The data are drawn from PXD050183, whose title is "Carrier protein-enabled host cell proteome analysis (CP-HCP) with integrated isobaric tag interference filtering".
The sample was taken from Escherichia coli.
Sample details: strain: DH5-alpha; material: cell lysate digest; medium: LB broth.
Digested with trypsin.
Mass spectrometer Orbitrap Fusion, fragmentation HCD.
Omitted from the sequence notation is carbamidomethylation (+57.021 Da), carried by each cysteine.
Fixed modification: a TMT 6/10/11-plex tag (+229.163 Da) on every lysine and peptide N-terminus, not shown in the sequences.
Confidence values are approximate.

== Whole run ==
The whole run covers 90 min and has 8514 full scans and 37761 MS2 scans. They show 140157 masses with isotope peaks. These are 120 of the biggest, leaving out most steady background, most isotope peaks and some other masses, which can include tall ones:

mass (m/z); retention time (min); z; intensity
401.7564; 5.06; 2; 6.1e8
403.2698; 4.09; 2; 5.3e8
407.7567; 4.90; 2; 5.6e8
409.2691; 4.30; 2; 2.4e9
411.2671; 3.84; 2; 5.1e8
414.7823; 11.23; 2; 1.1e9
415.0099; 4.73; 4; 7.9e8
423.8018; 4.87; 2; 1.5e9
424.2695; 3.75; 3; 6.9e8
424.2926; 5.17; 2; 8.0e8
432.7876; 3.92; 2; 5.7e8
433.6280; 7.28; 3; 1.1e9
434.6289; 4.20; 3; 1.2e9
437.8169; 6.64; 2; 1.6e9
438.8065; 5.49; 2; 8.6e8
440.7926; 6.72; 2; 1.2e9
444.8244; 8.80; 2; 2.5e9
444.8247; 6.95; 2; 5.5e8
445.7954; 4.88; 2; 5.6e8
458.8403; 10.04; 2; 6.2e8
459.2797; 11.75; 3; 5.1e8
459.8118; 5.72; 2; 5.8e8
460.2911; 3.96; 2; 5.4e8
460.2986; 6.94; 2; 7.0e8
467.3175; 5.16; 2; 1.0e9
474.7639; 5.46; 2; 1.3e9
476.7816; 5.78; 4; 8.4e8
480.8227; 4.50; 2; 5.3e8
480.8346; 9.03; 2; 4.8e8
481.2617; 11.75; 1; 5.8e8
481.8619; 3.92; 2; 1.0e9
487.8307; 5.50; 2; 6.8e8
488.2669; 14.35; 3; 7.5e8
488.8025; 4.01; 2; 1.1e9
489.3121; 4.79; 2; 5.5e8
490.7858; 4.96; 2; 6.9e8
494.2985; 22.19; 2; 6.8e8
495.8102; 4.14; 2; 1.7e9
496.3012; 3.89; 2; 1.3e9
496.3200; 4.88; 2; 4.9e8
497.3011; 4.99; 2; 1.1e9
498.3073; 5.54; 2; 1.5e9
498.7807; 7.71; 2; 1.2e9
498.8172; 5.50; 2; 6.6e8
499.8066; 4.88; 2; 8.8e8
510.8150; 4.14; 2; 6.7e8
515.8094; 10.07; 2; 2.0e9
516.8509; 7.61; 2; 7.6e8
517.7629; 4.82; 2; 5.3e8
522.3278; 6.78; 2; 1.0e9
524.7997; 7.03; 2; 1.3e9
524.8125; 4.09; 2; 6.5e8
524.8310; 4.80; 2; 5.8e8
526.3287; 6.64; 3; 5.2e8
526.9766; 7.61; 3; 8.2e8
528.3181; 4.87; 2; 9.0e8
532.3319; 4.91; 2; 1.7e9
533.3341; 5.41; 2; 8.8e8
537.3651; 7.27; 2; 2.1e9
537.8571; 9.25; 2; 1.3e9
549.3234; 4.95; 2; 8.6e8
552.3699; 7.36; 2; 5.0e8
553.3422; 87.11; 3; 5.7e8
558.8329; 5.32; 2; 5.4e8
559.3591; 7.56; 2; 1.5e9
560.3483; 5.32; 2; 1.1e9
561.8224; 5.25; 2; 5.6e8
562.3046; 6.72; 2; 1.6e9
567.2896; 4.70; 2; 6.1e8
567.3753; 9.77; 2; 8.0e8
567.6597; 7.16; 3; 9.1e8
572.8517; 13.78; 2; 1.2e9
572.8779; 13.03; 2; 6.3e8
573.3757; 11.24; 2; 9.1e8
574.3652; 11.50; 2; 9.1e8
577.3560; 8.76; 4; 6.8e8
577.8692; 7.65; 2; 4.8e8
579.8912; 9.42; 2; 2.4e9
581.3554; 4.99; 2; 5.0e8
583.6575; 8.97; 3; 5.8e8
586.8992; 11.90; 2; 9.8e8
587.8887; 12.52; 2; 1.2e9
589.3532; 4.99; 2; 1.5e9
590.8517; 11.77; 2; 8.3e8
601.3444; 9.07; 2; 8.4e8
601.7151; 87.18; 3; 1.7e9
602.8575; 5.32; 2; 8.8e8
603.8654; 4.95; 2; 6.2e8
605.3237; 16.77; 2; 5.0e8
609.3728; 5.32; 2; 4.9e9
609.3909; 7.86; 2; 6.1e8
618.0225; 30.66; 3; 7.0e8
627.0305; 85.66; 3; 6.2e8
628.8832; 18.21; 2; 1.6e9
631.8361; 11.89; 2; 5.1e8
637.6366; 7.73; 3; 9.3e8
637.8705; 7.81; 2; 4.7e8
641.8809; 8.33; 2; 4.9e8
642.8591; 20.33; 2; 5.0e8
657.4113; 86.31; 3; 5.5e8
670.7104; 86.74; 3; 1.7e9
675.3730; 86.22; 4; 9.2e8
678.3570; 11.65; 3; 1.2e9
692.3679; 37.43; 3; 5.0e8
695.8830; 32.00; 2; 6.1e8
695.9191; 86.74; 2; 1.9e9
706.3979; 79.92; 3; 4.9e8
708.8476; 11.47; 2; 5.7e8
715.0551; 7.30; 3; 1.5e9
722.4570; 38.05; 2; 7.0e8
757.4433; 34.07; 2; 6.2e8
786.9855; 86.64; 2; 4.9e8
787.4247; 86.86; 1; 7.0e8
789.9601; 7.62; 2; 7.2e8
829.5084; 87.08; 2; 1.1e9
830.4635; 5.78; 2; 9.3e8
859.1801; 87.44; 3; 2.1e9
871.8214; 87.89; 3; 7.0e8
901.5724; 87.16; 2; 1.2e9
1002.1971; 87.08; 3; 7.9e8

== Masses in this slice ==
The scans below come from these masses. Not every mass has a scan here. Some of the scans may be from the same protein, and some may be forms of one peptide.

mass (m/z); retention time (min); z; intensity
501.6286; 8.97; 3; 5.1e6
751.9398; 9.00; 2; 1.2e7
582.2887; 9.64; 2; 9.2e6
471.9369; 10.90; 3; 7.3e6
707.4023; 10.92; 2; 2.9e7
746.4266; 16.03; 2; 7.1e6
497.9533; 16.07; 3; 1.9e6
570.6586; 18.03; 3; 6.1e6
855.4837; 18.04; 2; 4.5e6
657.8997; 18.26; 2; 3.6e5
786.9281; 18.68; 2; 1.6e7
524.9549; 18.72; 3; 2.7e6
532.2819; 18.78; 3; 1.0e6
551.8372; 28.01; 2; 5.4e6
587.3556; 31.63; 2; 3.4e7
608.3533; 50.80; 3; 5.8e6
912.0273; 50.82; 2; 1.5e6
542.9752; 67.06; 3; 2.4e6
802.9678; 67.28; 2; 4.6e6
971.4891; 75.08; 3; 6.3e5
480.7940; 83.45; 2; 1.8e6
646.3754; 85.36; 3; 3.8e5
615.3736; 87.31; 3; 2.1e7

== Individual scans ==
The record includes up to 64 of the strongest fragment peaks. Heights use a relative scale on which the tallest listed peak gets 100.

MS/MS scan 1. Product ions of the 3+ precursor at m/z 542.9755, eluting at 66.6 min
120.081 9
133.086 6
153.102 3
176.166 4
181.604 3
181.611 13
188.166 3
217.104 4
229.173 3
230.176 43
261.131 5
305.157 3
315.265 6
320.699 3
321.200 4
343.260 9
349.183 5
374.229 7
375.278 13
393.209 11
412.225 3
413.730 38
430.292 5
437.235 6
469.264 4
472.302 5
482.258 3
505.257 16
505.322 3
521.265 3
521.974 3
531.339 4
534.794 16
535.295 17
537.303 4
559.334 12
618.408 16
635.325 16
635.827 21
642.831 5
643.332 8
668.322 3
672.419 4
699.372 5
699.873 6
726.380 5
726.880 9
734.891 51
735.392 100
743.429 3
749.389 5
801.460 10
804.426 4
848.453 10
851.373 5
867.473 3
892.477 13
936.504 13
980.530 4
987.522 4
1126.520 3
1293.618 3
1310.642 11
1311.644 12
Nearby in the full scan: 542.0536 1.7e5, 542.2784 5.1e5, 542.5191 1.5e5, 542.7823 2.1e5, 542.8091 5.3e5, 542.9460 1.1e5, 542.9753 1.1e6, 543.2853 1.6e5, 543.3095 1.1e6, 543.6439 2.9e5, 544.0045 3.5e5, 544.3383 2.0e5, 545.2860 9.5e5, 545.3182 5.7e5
Peak assignments: y2 +EK = 505.322 | y3 +L = 618.408 | y5^2 +AD[+21.9819] = 413.730 | y7^2 +IE = 534.794 | y9^2 +SE = 642.831 | b1 +I = 343.260 | b2 +S = 430.292 | b3 +E = 559.334 | b4 +I = 672.419 | b5 +E = 801.460 | a1 = 315.265 | a3 = 531.339 | p-NH3^3 = 537.303 | y7^2+i = 535.295 | y9^2+i = 643.332
First choice: ISEIEADLEK, carrying a sodium ion in place of a proton (+21.982 Da) at an undetermined site (confidence 0.90)
From: UPF0325 protein YaeH (yaeH, P62769)

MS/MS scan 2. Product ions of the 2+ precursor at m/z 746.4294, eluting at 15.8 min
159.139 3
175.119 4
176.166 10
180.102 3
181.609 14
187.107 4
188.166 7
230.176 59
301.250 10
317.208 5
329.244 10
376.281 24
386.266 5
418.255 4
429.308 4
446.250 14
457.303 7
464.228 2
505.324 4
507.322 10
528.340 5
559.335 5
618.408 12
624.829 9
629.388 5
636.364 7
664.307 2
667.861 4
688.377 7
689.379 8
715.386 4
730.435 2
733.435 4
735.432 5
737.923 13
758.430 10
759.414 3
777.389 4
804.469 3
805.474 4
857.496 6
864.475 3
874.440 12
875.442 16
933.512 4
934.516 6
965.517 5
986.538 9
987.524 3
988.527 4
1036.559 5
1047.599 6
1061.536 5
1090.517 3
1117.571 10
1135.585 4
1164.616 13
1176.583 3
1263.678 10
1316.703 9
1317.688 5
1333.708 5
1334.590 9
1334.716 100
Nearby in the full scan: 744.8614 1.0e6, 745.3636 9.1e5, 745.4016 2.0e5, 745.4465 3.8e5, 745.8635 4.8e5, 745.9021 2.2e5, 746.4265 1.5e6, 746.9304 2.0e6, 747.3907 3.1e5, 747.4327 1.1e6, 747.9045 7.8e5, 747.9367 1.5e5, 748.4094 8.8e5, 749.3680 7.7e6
Peak assignments: y1 +K = 376.281 | y2 +E = 505.324 | y3 +L = 618.408 | y4 +D = 733.435 | y5 +A = 804.469 | y6 +E = 933.512 | b1 +S = 317.208 | b2 +E = 446.250 | b3 +I = 559.335 | b4 +E = 688.377 | b5 +A = 759.414 | b6 +D = 874.440 | b7 +L = 987.524 | a2 = 418.255 | p-NH3^2 = 737.923
First choice: SEIEADLEK (confidence 0.99)
From: UPF0325 protein YaeH (yaeH, P62769)

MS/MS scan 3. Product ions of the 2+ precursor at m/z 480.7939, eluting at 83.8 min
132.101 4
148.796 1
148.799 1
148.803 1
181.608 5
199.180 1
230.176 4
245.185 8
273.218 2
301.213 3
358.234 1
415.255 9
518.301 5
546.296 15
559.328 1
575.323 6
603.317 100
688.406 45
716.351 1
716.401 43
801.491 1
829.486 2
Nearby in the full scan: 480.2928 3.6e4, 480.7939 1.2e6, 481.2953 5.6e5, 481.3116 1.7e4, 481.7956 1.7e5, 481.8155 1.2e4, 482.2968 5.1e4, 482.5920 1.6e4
Peak assignments: y1 +L = 132.101 | y2 +I = 245.185 | b1 +A = 301.213 | b2 +G = 358.234 | b3 +G = 415.255 | b4 +M = 546.296 | b5 +G = 603.317 | b6 +L = 716.401 | b7 +I = 829.486 | a1 = 273.218 | a4 = 518.301 | a5 = 575.323 | a6 = 688.406 | a7 = 801.491
First choice: AGGMGLIL (confidence 0.99)
From: Fructose-bisphosphate aldolase class 1 (fbaB, P0A991)

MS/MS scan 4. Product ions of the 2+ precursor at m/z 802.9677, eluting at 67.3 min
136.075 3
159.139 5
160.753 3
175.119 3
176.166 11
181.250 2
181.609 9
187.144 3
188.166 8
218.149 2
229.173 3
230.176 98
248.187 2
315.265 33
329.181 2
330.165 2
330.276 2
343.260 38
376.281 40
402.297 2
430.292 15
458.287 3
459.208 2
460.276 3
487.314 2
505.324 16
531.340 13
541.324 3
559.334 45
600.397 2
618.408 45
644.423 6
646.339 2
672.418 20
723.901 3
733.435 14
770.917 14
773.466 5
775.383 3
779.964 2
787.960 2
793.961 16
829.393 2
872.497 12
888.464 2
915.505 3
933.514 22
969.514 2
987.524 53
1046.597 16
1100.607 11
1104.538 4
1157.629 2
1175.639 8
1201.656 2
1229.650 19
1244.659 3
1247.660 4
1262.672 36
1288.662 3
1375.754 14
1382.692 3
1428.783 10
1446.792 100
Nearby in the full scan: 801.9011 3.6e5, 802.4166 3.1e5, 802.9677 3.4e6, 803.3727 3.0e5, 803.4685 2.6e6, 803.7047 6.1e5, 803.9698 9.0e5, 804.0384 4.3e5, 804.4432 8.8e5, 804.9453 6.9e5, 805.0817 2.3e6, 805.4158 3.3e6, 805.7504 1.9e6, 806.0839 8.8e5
Against scan 1, the neutral mass is about 21.98 Da lighter. Shared peaks include scan 1's b1, b2, b3, b4, y2 and y3.
Peak assignments: y1 +K = 376.281 | y2 +E = 505.324 | y3 +L = 618.408 | y4 +D = 733.435 | y6 +EA = 933.514 | y7 +I = 1046.597 | y8 +E = 1175.639 | y9 +S = 1262.672 | b1 +I = 343.260 | b2 +S = 430.292 | b3 +E = 559.334 | b4 +I = 672.418 | b6 +EA = 872.497 | b7 +D = 987.524 | b8 +L = 1100.607 | b9 +E = 1229.650 | y2-H2O = 487.314 | y3-H2O = 600.397 | y6-H2O = 915.505 | y8-H2O = 1157.629 | y9-H2O = 1244.659 | b3-H2O = 541.324 | b7-H2O = 969.514 | a1 = 315.265 | a2 = 402.297 | a3 = 531.340 | a4 = 644.423 | a9 = 1201.656 | p-H2O^2 = 793.961 | internal SEI = 330.165 | internal SEIE = 459.208
First choice: ISEIEADLEK (confidence 0.99)
From: UPF0325 protein YaeH (yaeH, P62769)

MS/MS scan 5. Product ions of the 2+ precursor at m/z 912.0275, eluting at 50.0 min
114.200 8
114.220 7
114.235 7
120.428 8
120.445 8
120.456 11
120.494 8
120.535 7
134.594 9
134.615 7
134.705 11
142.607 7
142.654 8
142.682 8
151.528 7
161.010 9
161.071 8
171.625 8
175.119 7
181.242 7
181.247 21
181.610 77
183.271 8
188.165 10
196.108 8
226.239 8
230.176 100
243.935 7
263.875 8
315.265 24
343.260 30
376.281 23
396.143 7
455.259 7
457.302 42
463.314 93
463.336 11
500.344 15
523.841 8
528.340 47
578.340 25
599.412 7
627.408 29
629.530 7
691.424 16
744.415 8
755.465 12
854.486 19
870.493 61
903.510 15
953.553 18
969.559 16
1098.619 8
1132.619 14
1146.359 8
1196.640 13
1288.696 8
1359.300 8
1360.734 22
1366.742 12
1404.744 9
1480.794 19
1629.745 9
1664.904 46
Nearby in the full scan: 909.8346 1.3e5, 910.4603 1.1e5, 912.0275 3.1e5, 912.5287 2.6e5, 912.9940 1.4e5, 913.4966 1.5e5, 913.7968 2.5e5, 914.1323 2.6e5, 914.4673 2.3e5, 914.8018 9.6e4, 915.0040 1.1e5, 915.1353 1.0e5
Peak assignments: y1 +K = 376.281 | y2 +S = 463.314 | y3 +D = 578.340 | y4 +L = 691.424 | y5 +Y = 854.486 | y6 +V = 953.553 | y8 +QD = 1196.640 | y10 +AV = 1366.742 | y11 +N = 1480.794 | b1 +I = 343.260 | b2 +N = 457.302 | b3 +A = 528.340 | b4 +V = 627.408 | b5 +Q = 755.465 | b6 +D = 870.493 | b7 +V = 969.559 | b8 +Y = 1132.619 | b10 +LD = 1360.734 | a1 = 315.265 | a3 = 500.344 | a4 = 599.412 | p-NH3^2 = 903.510
First choice: INAVQDVYLDSK (confidence 0.99)
From: Fructose-bisphosphate aldolase class 1 (fbaB, P0A991)

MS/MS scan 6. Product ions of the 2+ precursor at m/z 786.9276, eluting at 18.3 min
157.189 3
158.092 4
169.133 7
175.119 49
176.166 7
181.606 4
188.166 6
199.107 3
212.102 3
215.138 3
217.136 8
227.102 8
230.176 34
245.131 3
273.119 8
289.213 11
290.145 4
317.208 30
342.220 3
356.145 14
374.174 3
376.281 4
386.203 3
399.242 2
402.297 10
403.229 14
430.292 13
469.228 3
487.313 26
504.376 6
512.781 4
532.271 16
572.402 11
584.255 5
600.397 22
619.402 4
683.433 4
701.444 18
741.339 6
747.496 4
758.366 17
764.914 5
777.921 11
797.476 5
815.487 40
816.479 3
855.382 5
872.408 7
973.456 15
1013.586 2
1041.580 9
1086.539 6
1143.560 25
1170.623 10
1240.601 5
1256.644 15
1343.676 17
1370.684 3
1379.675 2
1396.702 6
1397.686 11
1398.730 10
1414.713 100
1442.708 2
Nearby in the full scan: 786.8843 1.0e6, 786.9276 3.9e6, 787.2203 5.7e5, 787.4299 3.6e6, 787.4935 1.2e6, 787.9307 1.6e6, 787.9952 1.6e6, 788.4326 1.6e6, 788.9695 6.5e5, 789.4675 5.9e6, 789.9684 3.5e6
Peak assignments: y1 +R = 175.119 | y2 +D = 290.145 | y3 +I = 403.229 | y4 +E = 532.271 | y6 +PE = 758.366 | y7 +N = 872.408 | y8 +T = 973.456 | y9 +I = 1086.539 | y10 +G = 1143.560 | y11 +L = 1256.644 | b4 = 600.397 | b5 +T = 701.444 | b6 +N = 815.487 | b8 +PE = 1041.580 | b9 +E = 1170.623 | b11 +ID = 1398.730 | y1-NH3 = 158.092 | y2-NH3 = 273.119 | y3-NH3 = 386.203 | y6-NH3 = 741.339 | y7-NH3 = 855.382 | b5-H2O = 683.433 | b6-H2O = 797.476 | a8 = 1013.586 | p-H2O^2 = 777.921 | internal PE-CO = 199.107 | internal NP = 212.102 | internal IT = 215.138 | internal PE = 227.102 | internal PEE = 356.145 | internal PEEI = 469.228 | internal PEEID = 584.255
First choice: SLGITNPEEIDR (confidence 0.99)
From: UPF0325 protein YaeH (yaeH, P62769)

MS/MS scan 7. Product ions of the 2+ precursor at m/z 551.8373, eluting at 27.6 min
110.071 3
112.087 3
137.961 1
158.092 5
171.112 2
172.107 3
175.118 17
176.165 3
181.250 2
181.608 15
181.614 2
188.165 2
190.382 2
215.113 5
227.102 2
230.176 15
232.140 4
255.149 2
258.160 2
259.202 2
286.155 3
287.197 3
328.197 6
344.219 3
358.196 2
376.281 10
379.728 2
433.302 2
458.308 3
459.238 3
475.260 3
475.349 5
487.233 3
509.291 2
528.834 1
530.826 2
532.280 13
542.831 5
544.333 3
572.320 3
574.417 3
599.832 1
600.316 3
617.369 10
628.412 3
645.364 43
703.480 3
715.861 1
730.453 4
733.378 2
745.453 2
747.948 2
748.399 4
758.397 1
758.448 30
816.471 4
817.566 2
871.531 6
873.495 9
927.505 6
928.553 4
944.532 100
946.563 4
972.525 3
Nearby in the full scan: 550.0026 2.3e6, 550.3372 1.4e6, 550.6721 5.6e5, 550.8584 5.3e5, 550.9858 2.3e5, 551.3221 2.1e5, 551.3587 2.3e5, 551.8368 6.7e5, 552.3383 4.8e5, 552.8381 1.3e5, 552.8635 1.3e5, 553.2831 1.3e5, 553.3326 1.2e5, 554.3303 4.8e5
Peak assignments: y1 +R = 175.118 | y2 +G = 232.140 | y4 +IL = 458.308 | y6 +GL = 628.412 | y8 +GM = 816.471 | b2 +GG = 344.219 | b3 +M = 475.260 | b4 +G = 532.280 | b5 +L = 645.364 | b6 +I = 758.448 | b7 +L = 871.531 | b8 +G = 928.553 | y1-NH3 = 158.092 | y2-NH3 = 215.113 | y3-NH3 = 328.197 | a5 = 617.369 | a6 = 730.453 | p-H2O^2 = 542.831 | R-NH3 immonium = 112.087
First choice: GGMGLILGR (confidence 0.99)
From: Fructose-bisphosphate aldolase class 1 (fbaB, P0A991)

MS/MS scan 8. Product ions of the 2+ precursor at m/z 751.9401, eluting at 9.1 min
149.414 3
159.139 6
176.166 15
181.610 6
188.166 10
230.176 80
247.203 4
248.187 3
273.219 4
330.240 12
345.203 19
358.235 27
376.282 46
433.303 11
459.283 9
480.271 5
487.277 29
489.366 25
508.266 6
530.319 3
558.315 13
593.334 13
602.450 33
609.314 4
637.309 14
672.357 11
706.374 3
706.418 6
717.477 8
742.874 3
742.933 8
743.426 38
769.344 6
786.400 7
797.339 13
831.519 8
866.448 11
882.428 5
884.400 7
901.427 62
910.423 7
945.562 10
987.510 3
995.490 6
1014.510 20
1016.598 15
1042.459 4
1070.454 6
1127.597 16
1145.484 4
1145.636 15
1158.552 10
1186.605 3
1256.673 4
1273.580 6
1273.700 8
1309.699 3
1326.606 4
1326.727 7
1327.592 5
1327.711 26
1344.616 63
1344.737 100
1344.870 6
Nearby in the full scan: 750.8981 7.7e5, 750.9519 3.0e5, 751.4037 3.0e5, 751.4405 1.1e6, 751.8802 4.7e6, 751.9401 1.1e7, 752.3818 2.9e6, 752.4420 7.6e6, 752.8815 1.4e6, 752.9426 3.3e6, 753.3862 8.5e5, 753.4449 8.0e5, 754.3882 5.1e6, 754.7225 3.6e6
Peak assignments: y1 +K = 376.282 | y2 +L = 489.366 | y3 +I = 602.450 | y4 +D = 717.477 | y5 +N = 831.519 | y6 +N = 945.562 | y7 +A = 1016.598 | y8 +E = 1145.636 | b1 +Q = 358.235 | b2 +E = 487.277 | b3 +A = 558.315 | b4 +N = 672.357 | b5 +N = 786.400 | b6 +D = 901.427 | b7 +I = 1014.510 | b8 +L = 1127.597 | b6-NH3 = 884.400 | a1 = 330.240 | a2 = 459.283 | a3 = 530.319 | p-H2O^2 = 742.933 | p-NH3^2 = 743.426
First choice: QEANNDILK (confidence 0.99)
From: UPF0325 protein YaeH (yaeH, P62769)

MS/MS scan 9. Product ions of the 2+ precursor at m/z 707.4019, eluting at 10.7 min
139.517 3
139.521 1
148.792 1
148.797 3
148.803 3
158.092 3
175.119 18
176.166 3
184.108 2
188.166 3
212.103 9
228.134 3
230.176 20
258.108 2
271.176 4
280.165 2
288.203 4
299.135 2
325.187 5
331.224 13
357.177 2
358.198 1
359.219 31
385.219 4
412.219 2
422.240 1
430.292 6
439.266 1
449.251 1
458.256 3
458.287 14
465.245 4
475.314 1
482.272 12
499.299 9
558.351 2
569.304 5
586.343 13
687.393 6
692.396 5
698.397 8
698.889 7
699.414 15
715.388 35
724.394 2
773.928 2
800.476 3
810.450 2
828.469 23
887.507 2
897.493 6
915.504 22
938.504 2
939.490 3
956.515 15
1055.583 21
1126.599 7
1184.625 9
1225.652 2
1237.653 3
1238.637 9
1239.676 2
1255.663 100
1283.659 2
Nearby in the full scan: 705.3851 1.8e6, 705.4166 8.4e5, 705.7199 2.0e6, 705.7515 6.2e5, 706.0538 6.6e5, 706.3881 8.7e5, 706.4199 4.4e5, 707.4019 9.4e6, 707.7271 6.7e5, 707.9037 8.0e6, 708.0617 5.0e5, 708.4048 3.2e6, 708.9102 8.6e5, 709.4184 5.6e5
Peak assignments: y1 +R = 175.119 | y2 +L = 288.203 | y4 +PN = 499.299 | y6 +IS = 699.414 | y8 +QE = 956.515 | y9 +V = 1055.583 | b1 +E = 359.219 | b2 +V = 458.287 | b3 +Q = 586.343 | b4 +E = 715.388 | b5 +I = 828.469 | b6 +S = 915.504 | b8 +PN = 1126.599 | b9 +L = 1239.676 | y1-NH3 = 158.092 | y2-NH3 = 271.176 | y3-NH3 = 385.219 | y4-NH3 = 482.272 | y8-H2O = 938.504 | y8-NH3 = 939.490 | b3-NH3 = 569.304 | b5-H2O = 810.450 | b6-H2O = 897.493 | a1 = 331.224 | a2 = 430.292 | a3 = 558.351 | a4 = 687.393 | a5 = 800.476 | a6 = 887.507 | p-H2O^2 = 698.397 | p-NH3^2 = 698.889 | internal PN-CO = 184.108 | internal PN = 212.103 | internal VQ = 228.134 | internal QE = 258.108 | internal SPN = 299.135 | internal PNL = 325.187 | internal VQE = 357.177 | internal ISPN = 412.219
First choice: EVQEISPNLR (confidence 0.99)
From: UPF0325 protein YaeH (yaeH, P62769)

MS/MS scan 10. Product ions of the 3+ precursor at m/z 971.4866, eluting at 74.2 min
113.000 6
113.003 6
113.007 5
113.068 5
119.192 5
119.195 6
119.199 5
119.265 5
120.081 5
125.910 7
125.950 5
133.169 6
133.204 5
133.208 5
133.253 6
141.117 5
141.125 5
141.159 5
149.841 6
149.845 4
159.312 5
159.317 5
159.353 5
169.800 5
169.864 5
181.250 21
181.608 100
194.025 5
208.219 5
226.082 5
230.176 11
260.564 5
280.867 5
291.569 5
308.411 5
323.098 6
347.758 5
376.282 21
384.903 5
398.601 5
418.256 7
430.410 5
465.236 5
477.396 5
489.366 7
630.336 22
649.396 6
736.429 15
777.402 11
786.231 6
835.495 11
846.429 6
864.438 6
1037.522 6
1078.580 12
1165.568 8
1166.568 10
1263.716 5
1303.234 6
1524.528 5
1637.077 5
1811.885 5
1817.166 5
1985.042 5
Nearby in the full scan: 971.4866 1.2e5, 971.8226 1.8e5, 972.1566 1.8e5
Peak assignments: y1 +K = 376.282 | y2 +L = 489.366 | y3 +C = 649.396 | y4 +S = 736.429 | y5 +V = 835.495 | y7 +NE = 1078.580 | b2 +ST = 418.256 | b4 +PD = 630.336 | b5 +F = 777.402 | b6 +S = 864.438 | b9 +TAE = 1165.568 | b6-H2O = 846.429 | F immonium = 120.081 | b9+i = 1166.568
First choice: STPDFSTAENNQELANEVSCLK (confidence 0.99)
From: Uncharacterized protein YecF (yecF, P0AD07)

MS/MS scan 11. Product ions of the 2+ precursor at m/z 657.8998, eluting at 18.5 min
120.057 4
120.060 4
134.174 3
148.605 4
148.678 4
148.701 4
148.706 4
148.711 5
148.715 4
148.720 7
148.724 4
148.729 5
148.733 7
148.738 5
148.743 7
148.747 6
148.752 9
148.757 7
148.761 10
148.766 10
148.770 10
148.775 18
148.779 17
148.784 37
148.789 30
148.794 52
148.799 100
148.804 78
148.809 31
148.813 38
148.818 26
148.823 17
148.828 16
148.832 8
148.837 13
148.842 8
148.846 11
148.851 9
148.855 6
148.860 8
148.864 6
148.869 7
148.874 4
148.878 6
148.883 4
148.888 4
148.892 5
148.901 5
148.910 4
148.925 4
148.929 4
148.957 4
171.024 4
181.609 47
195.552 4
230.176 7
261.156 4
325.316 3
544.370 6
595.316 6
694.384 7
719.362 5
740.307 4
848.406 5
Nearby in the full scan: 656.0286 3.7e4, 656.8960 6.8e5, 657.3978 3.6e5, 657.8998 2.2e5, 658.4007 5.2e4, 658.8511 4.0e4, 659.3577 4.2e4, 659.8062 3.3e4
Peak assignments: nothing assigned
First choice: no reliable match

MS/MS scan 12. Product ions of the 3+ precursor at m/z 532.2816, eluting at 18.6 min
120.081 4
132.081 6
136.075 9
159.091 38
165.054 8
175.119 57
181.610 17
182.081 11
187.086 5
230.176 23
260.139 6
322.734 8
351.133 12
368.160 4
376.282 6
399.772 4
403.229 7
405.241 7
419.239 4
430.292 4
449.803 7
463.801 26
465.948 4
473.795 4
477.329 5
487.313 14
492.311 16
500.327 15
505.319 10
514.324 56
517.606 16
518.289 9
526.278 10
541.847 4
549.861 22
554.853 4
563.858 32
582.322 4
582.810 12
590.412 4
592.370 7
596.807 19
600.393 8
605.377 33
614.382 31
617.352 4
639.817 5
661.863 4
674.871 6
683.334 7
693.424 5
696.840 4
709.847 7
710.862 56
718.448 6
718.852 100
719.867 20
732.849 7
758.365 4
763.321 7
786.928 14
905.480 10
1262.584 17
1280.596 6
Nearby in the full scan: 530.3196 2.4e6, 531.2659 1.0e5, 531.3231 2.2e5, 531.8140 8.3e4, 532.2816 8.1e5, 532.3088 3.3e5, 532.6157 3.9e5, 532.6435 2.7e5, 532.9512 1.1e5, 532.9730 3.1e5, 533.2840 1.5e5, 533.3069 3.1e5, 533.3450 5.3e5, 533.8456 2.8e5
Peak assignments: y1 +R = 175.119 | y3 +ID = 403.229 | y11^2 = 639.817 | b2 +SL = 430.292 | b3 +G = 487.313 | b4 +I = 600.393 | y6-NH3 = 763.321 | p-H2O^3 = 526.278
First choice: SLGITNPEEIDR with a sodium ion in place of a proton (+21.982 Da); the site is not settled (confidence 0.40)
From: UPF0325 protein YaeH (yaeH, P62769), if the peptide is right

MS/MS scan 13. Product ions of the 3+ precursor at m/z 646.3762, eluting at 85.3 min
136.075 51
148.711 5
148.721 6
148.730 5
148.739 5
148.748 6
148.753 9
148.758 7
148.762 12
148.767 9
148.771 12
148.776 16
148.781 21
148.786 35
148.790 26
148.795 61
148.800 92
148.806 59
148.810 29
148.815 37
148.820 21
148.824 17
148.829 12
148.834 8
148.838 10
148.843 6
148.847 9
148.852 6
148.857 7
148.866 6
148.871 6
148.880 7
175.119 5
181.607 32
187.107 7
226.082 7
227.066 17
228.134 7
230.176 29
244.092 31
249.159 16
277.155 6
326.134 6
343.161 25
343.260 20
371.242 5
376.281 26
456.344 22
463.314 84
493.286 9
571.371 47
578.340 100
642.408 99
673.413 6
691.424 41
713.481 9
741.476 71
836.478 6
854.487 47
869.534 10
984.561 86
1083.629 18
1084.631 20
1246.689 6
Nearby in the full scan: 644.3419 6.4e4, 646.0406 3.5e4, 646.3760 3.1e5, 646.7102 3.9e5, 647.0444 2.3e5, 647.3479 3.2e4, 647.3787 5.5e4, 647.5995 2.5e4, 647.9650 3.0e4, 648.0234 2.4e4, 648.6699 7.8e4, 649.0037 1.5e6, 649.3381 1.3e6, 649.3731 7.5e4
Compared with scan 5, the neutral mass is about 114.07 Da heavier. The peaks in common include that scan's b1, y1, y2, y3, y4 and y5. Moved by the same mass: scan 5's b2 to 571.371 (b3 here), b3 to 642.408 (b4 here), b4 to 741.476 (b5 here), b5 to 869.534 (b6 here), b6 to 984.561 (b7 here).
Peak assignments: y1 +K = 376.281 | y2 +S = 463.314 | y3 +D = 578.340 | y4 +L = 691.424 | y5 +Y = 854.487 | b1 +L = 343.260 | b2 +I = 456.344 | b3 +N[+0.9840] = 571.371 | b4 +A = 642.408 | b5 +V = 741.476 | b6 +Q = 869.534 | b7 +D = 984.561 | b8 +V = 1083.629 | b9 +Y = 1246.689 | y4-H2O = 673.413 | y5-H2O = 836.478 | a5 = 713.481 | internal VQ = 228.134 | internal YL = 277.155 | Y immonium = 136.075 | b8+i = 1084.631
First choice: LIN[+0.9840]AVQDVYLDSK (confidence 0.99)
From: Fructose-bisphosphate aldolase class 1 (fbaB, P0A991)

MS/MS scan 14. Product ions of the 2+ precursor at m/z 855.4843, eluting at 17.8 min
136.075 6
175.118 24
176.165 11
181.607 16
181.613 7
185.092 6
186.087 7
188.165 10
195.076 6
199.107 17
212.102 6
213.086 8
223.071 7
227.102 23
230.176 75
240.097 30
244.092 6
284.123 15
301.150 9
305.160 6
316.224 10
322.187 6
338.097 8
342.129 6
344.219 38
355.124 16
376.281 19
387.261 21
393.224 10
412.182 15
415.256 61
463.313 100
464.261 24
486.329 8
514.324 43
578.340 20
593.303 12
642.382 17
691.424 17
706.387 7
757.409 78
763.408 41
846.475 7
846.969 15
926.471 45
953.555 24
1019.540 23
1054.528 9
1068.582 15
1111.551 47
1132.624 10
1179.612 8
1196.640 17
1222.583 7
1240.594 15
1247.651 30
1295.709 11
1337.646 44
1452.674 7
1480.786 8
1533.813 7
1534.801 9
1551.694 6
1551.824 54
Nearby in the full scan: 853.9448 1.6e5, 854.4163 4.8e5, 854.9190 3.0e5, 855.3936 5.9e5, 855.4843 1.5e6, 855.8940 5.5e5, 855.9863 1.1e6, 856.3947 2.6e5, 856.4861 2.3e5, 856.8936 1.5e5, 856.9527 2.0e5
Relative to scan 5, this peptide measures about 113.09 Da lighter. The peaks in common include that scan's y1, y2, y3, y4, y6 and y8. Shifted by that mass: scan 5's b2 to 344.219 (b1 here), b3 to 415.256 (b2 here), b4 to 514.324 (b3 here), b5 to 642.382 (b4 here), b6 to 757.409 (b5 here).
Peak assignments: y1 +K = 376.281 | y2 +S = 463.313 | y3 +D = 578.340 | y4 +L = 691.424 | y6 +VY = 953.555 | y7 +D = 1068.582 | y8 +Q = 1196.640 | y9 +V = 1295.709 | b1 +N = 344.219 | b2 +A = 415.256 | b3 +V = 514.324 | b4 +Q = 642.382 | b5 +D = 757.409 | b7 +VY = 1019.540 | b8 +L = 1132.624 | b9 +D = 1247.651 | y8-NH3 = 1179.612 | a1 = 316.224 | a2 = 387.261 | a3 = 486.329 | p-H2O^2 = 846.475 | p-NH3^2 = 846.969 | internal QD = 244.092 | Y immonium = 136.075
First choice: NAVQDVYLDSK (confidence 0.99)
From: Fructose-bisphosphate aldolase class 1 (fbaB, P0A991)

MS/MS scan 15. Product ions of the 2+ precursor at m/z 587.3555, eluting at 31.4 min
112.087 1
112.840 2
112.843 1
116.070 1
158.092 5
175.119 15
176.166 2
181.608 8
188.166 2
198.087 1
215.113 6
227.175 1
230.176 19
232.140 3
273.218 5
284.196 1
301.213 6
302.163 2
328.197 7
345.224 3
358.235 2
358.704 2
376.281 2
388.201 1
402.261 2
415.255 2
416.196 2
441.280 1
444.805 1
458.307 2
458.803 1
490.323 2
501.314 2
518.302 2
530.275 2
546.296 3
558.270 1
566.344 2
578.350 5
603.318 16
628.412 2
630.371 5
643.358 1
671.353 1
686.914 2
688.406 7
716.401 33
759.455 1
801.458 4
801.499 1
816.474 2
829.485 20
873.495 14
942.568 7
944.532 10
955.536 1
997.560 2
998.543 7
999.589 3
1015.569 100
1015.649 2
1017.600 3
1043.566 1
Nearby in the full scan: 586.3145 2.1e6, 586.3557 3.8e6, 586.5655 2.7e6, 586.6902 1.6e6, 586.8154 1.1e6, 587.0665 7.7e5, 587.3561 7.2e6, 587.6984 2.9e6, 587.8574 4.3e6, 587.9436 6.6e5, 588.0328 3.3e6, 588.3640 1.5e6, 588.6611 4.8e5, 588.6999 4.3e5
Compared with scan 7, the neutral mass is about 71.04 Da heavier. Recurring here: scan 7's y1, y2, y4, y6 and y8. Moved by the same mass: scan 7's b2 to 415.255 (b3 here), b3 to 546.296 (b4 here), b4 to 603.318 (b5 here), b5 to 716.401 (b6 here), b6 to 829.485 (b7 here).
Peak assignments: y1 +R = 175.119 | y2 +G = 232.140 | y3 +L = 345.224 | y4 +I = 458.307 | y6 +GL = 628.412 | y7 +M = 759.455 | y8 +G = 816.474 | y9 +G = 873.495 | b1 +A = 301.213 | b2 +G = 358.235 | b3 +G = 415.255 | b4 +M = 546.296 | b5 +G = 603.318 | b6 +L = 716.401 | b7 +I = 829.485 | b8 +L = 942.568 | b9 +G = 999.589 | y1-NH3 = 158.092 | y2-NH3 = 215.113 | y3-NH3 = 328.197 | y4-NH3 = 441.280 | a6 = 688.406 | p-H2O^2 = 578.350 | internal LI = 227.175 | internal GLI = 284.196 | R-NH3 immonium = 112.087
First choice: AGGMGLILGR (confidence 0.99)
From: Fructose-bisphosphate aldolase class 1 (fbaB, P0A991)

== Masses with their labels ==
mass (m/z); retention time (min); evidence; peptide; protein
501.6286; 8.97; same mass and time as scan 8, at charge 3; QEANNDILK; yaeH
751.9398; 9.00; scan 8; QEANNDILK; yaeH
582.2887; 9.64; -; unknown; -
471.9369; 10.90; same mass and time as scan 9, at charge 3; EVQEISPNLR; yaeH
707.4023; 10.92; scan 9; EVQEISPNLR; yaeH
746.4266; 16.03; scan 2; SEIEADLEK; yaeH
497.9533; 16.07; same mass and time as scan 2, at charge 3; SEIEADLEK; yaeH
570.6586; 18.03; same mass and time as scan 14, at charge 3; NAVQDVYLDSK; fbaB
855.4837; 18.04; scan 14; NAVQDVYLDSK; fbaB
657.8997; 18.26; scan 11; unknown; -
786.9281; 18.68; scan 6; SLGITNPEEIDR; yaeH
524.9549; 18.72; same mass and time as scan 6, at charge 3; SLGITNPEEIDR; yaeH
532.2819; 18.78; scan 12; SLGITNPEEIDR plus a sodium ion in place of a proton (+21.982 Da), site not determined (only a guess); yaeH, if the peptide is right
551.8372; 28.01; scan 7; GGMGLILGR; fbaB
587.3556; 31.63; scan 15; AGGMGLILGR; fbaB
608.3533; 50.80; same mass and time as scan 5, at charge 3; INAVQDVYLDSK; fbaB
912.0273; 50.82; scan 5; INAVQDVYLDSK; fbaB
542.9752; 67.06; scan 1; ISEIEADLEK plus a sodium ion in place of a proton (+21.982 Da), site not determined; yaeH
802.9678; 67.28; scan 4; ISEIEADLEK; yaeH
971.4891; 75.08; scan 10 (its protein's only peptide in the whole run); STPDFSTAENNQELANEVSCLK; yecF (rests on one peptide)
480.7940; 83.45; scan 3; AGGMGLIL; fbaB
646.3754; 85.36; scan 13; LIN[+0.9840]AVQDVYLDSK; fbaB
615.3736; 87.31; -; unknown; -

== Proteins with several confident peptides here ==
- Scans 1, 2, 4, 6, 8 and 9: 5 peptides of UPF0325 protein YaeH (yaeH, P62769). These scans cover residues 7-18, 23-31, 68-77 and 115-124 of its 128 residues. Scan 12 may belong here too.
- Scans 3, 5, 7, 13, 14 and 15: 6 peptides of Fructose-bisphosphate aldolase class 1 (fbaB, P0A991). These scans cover residues 312-321 and 334-346 of its 350 residues.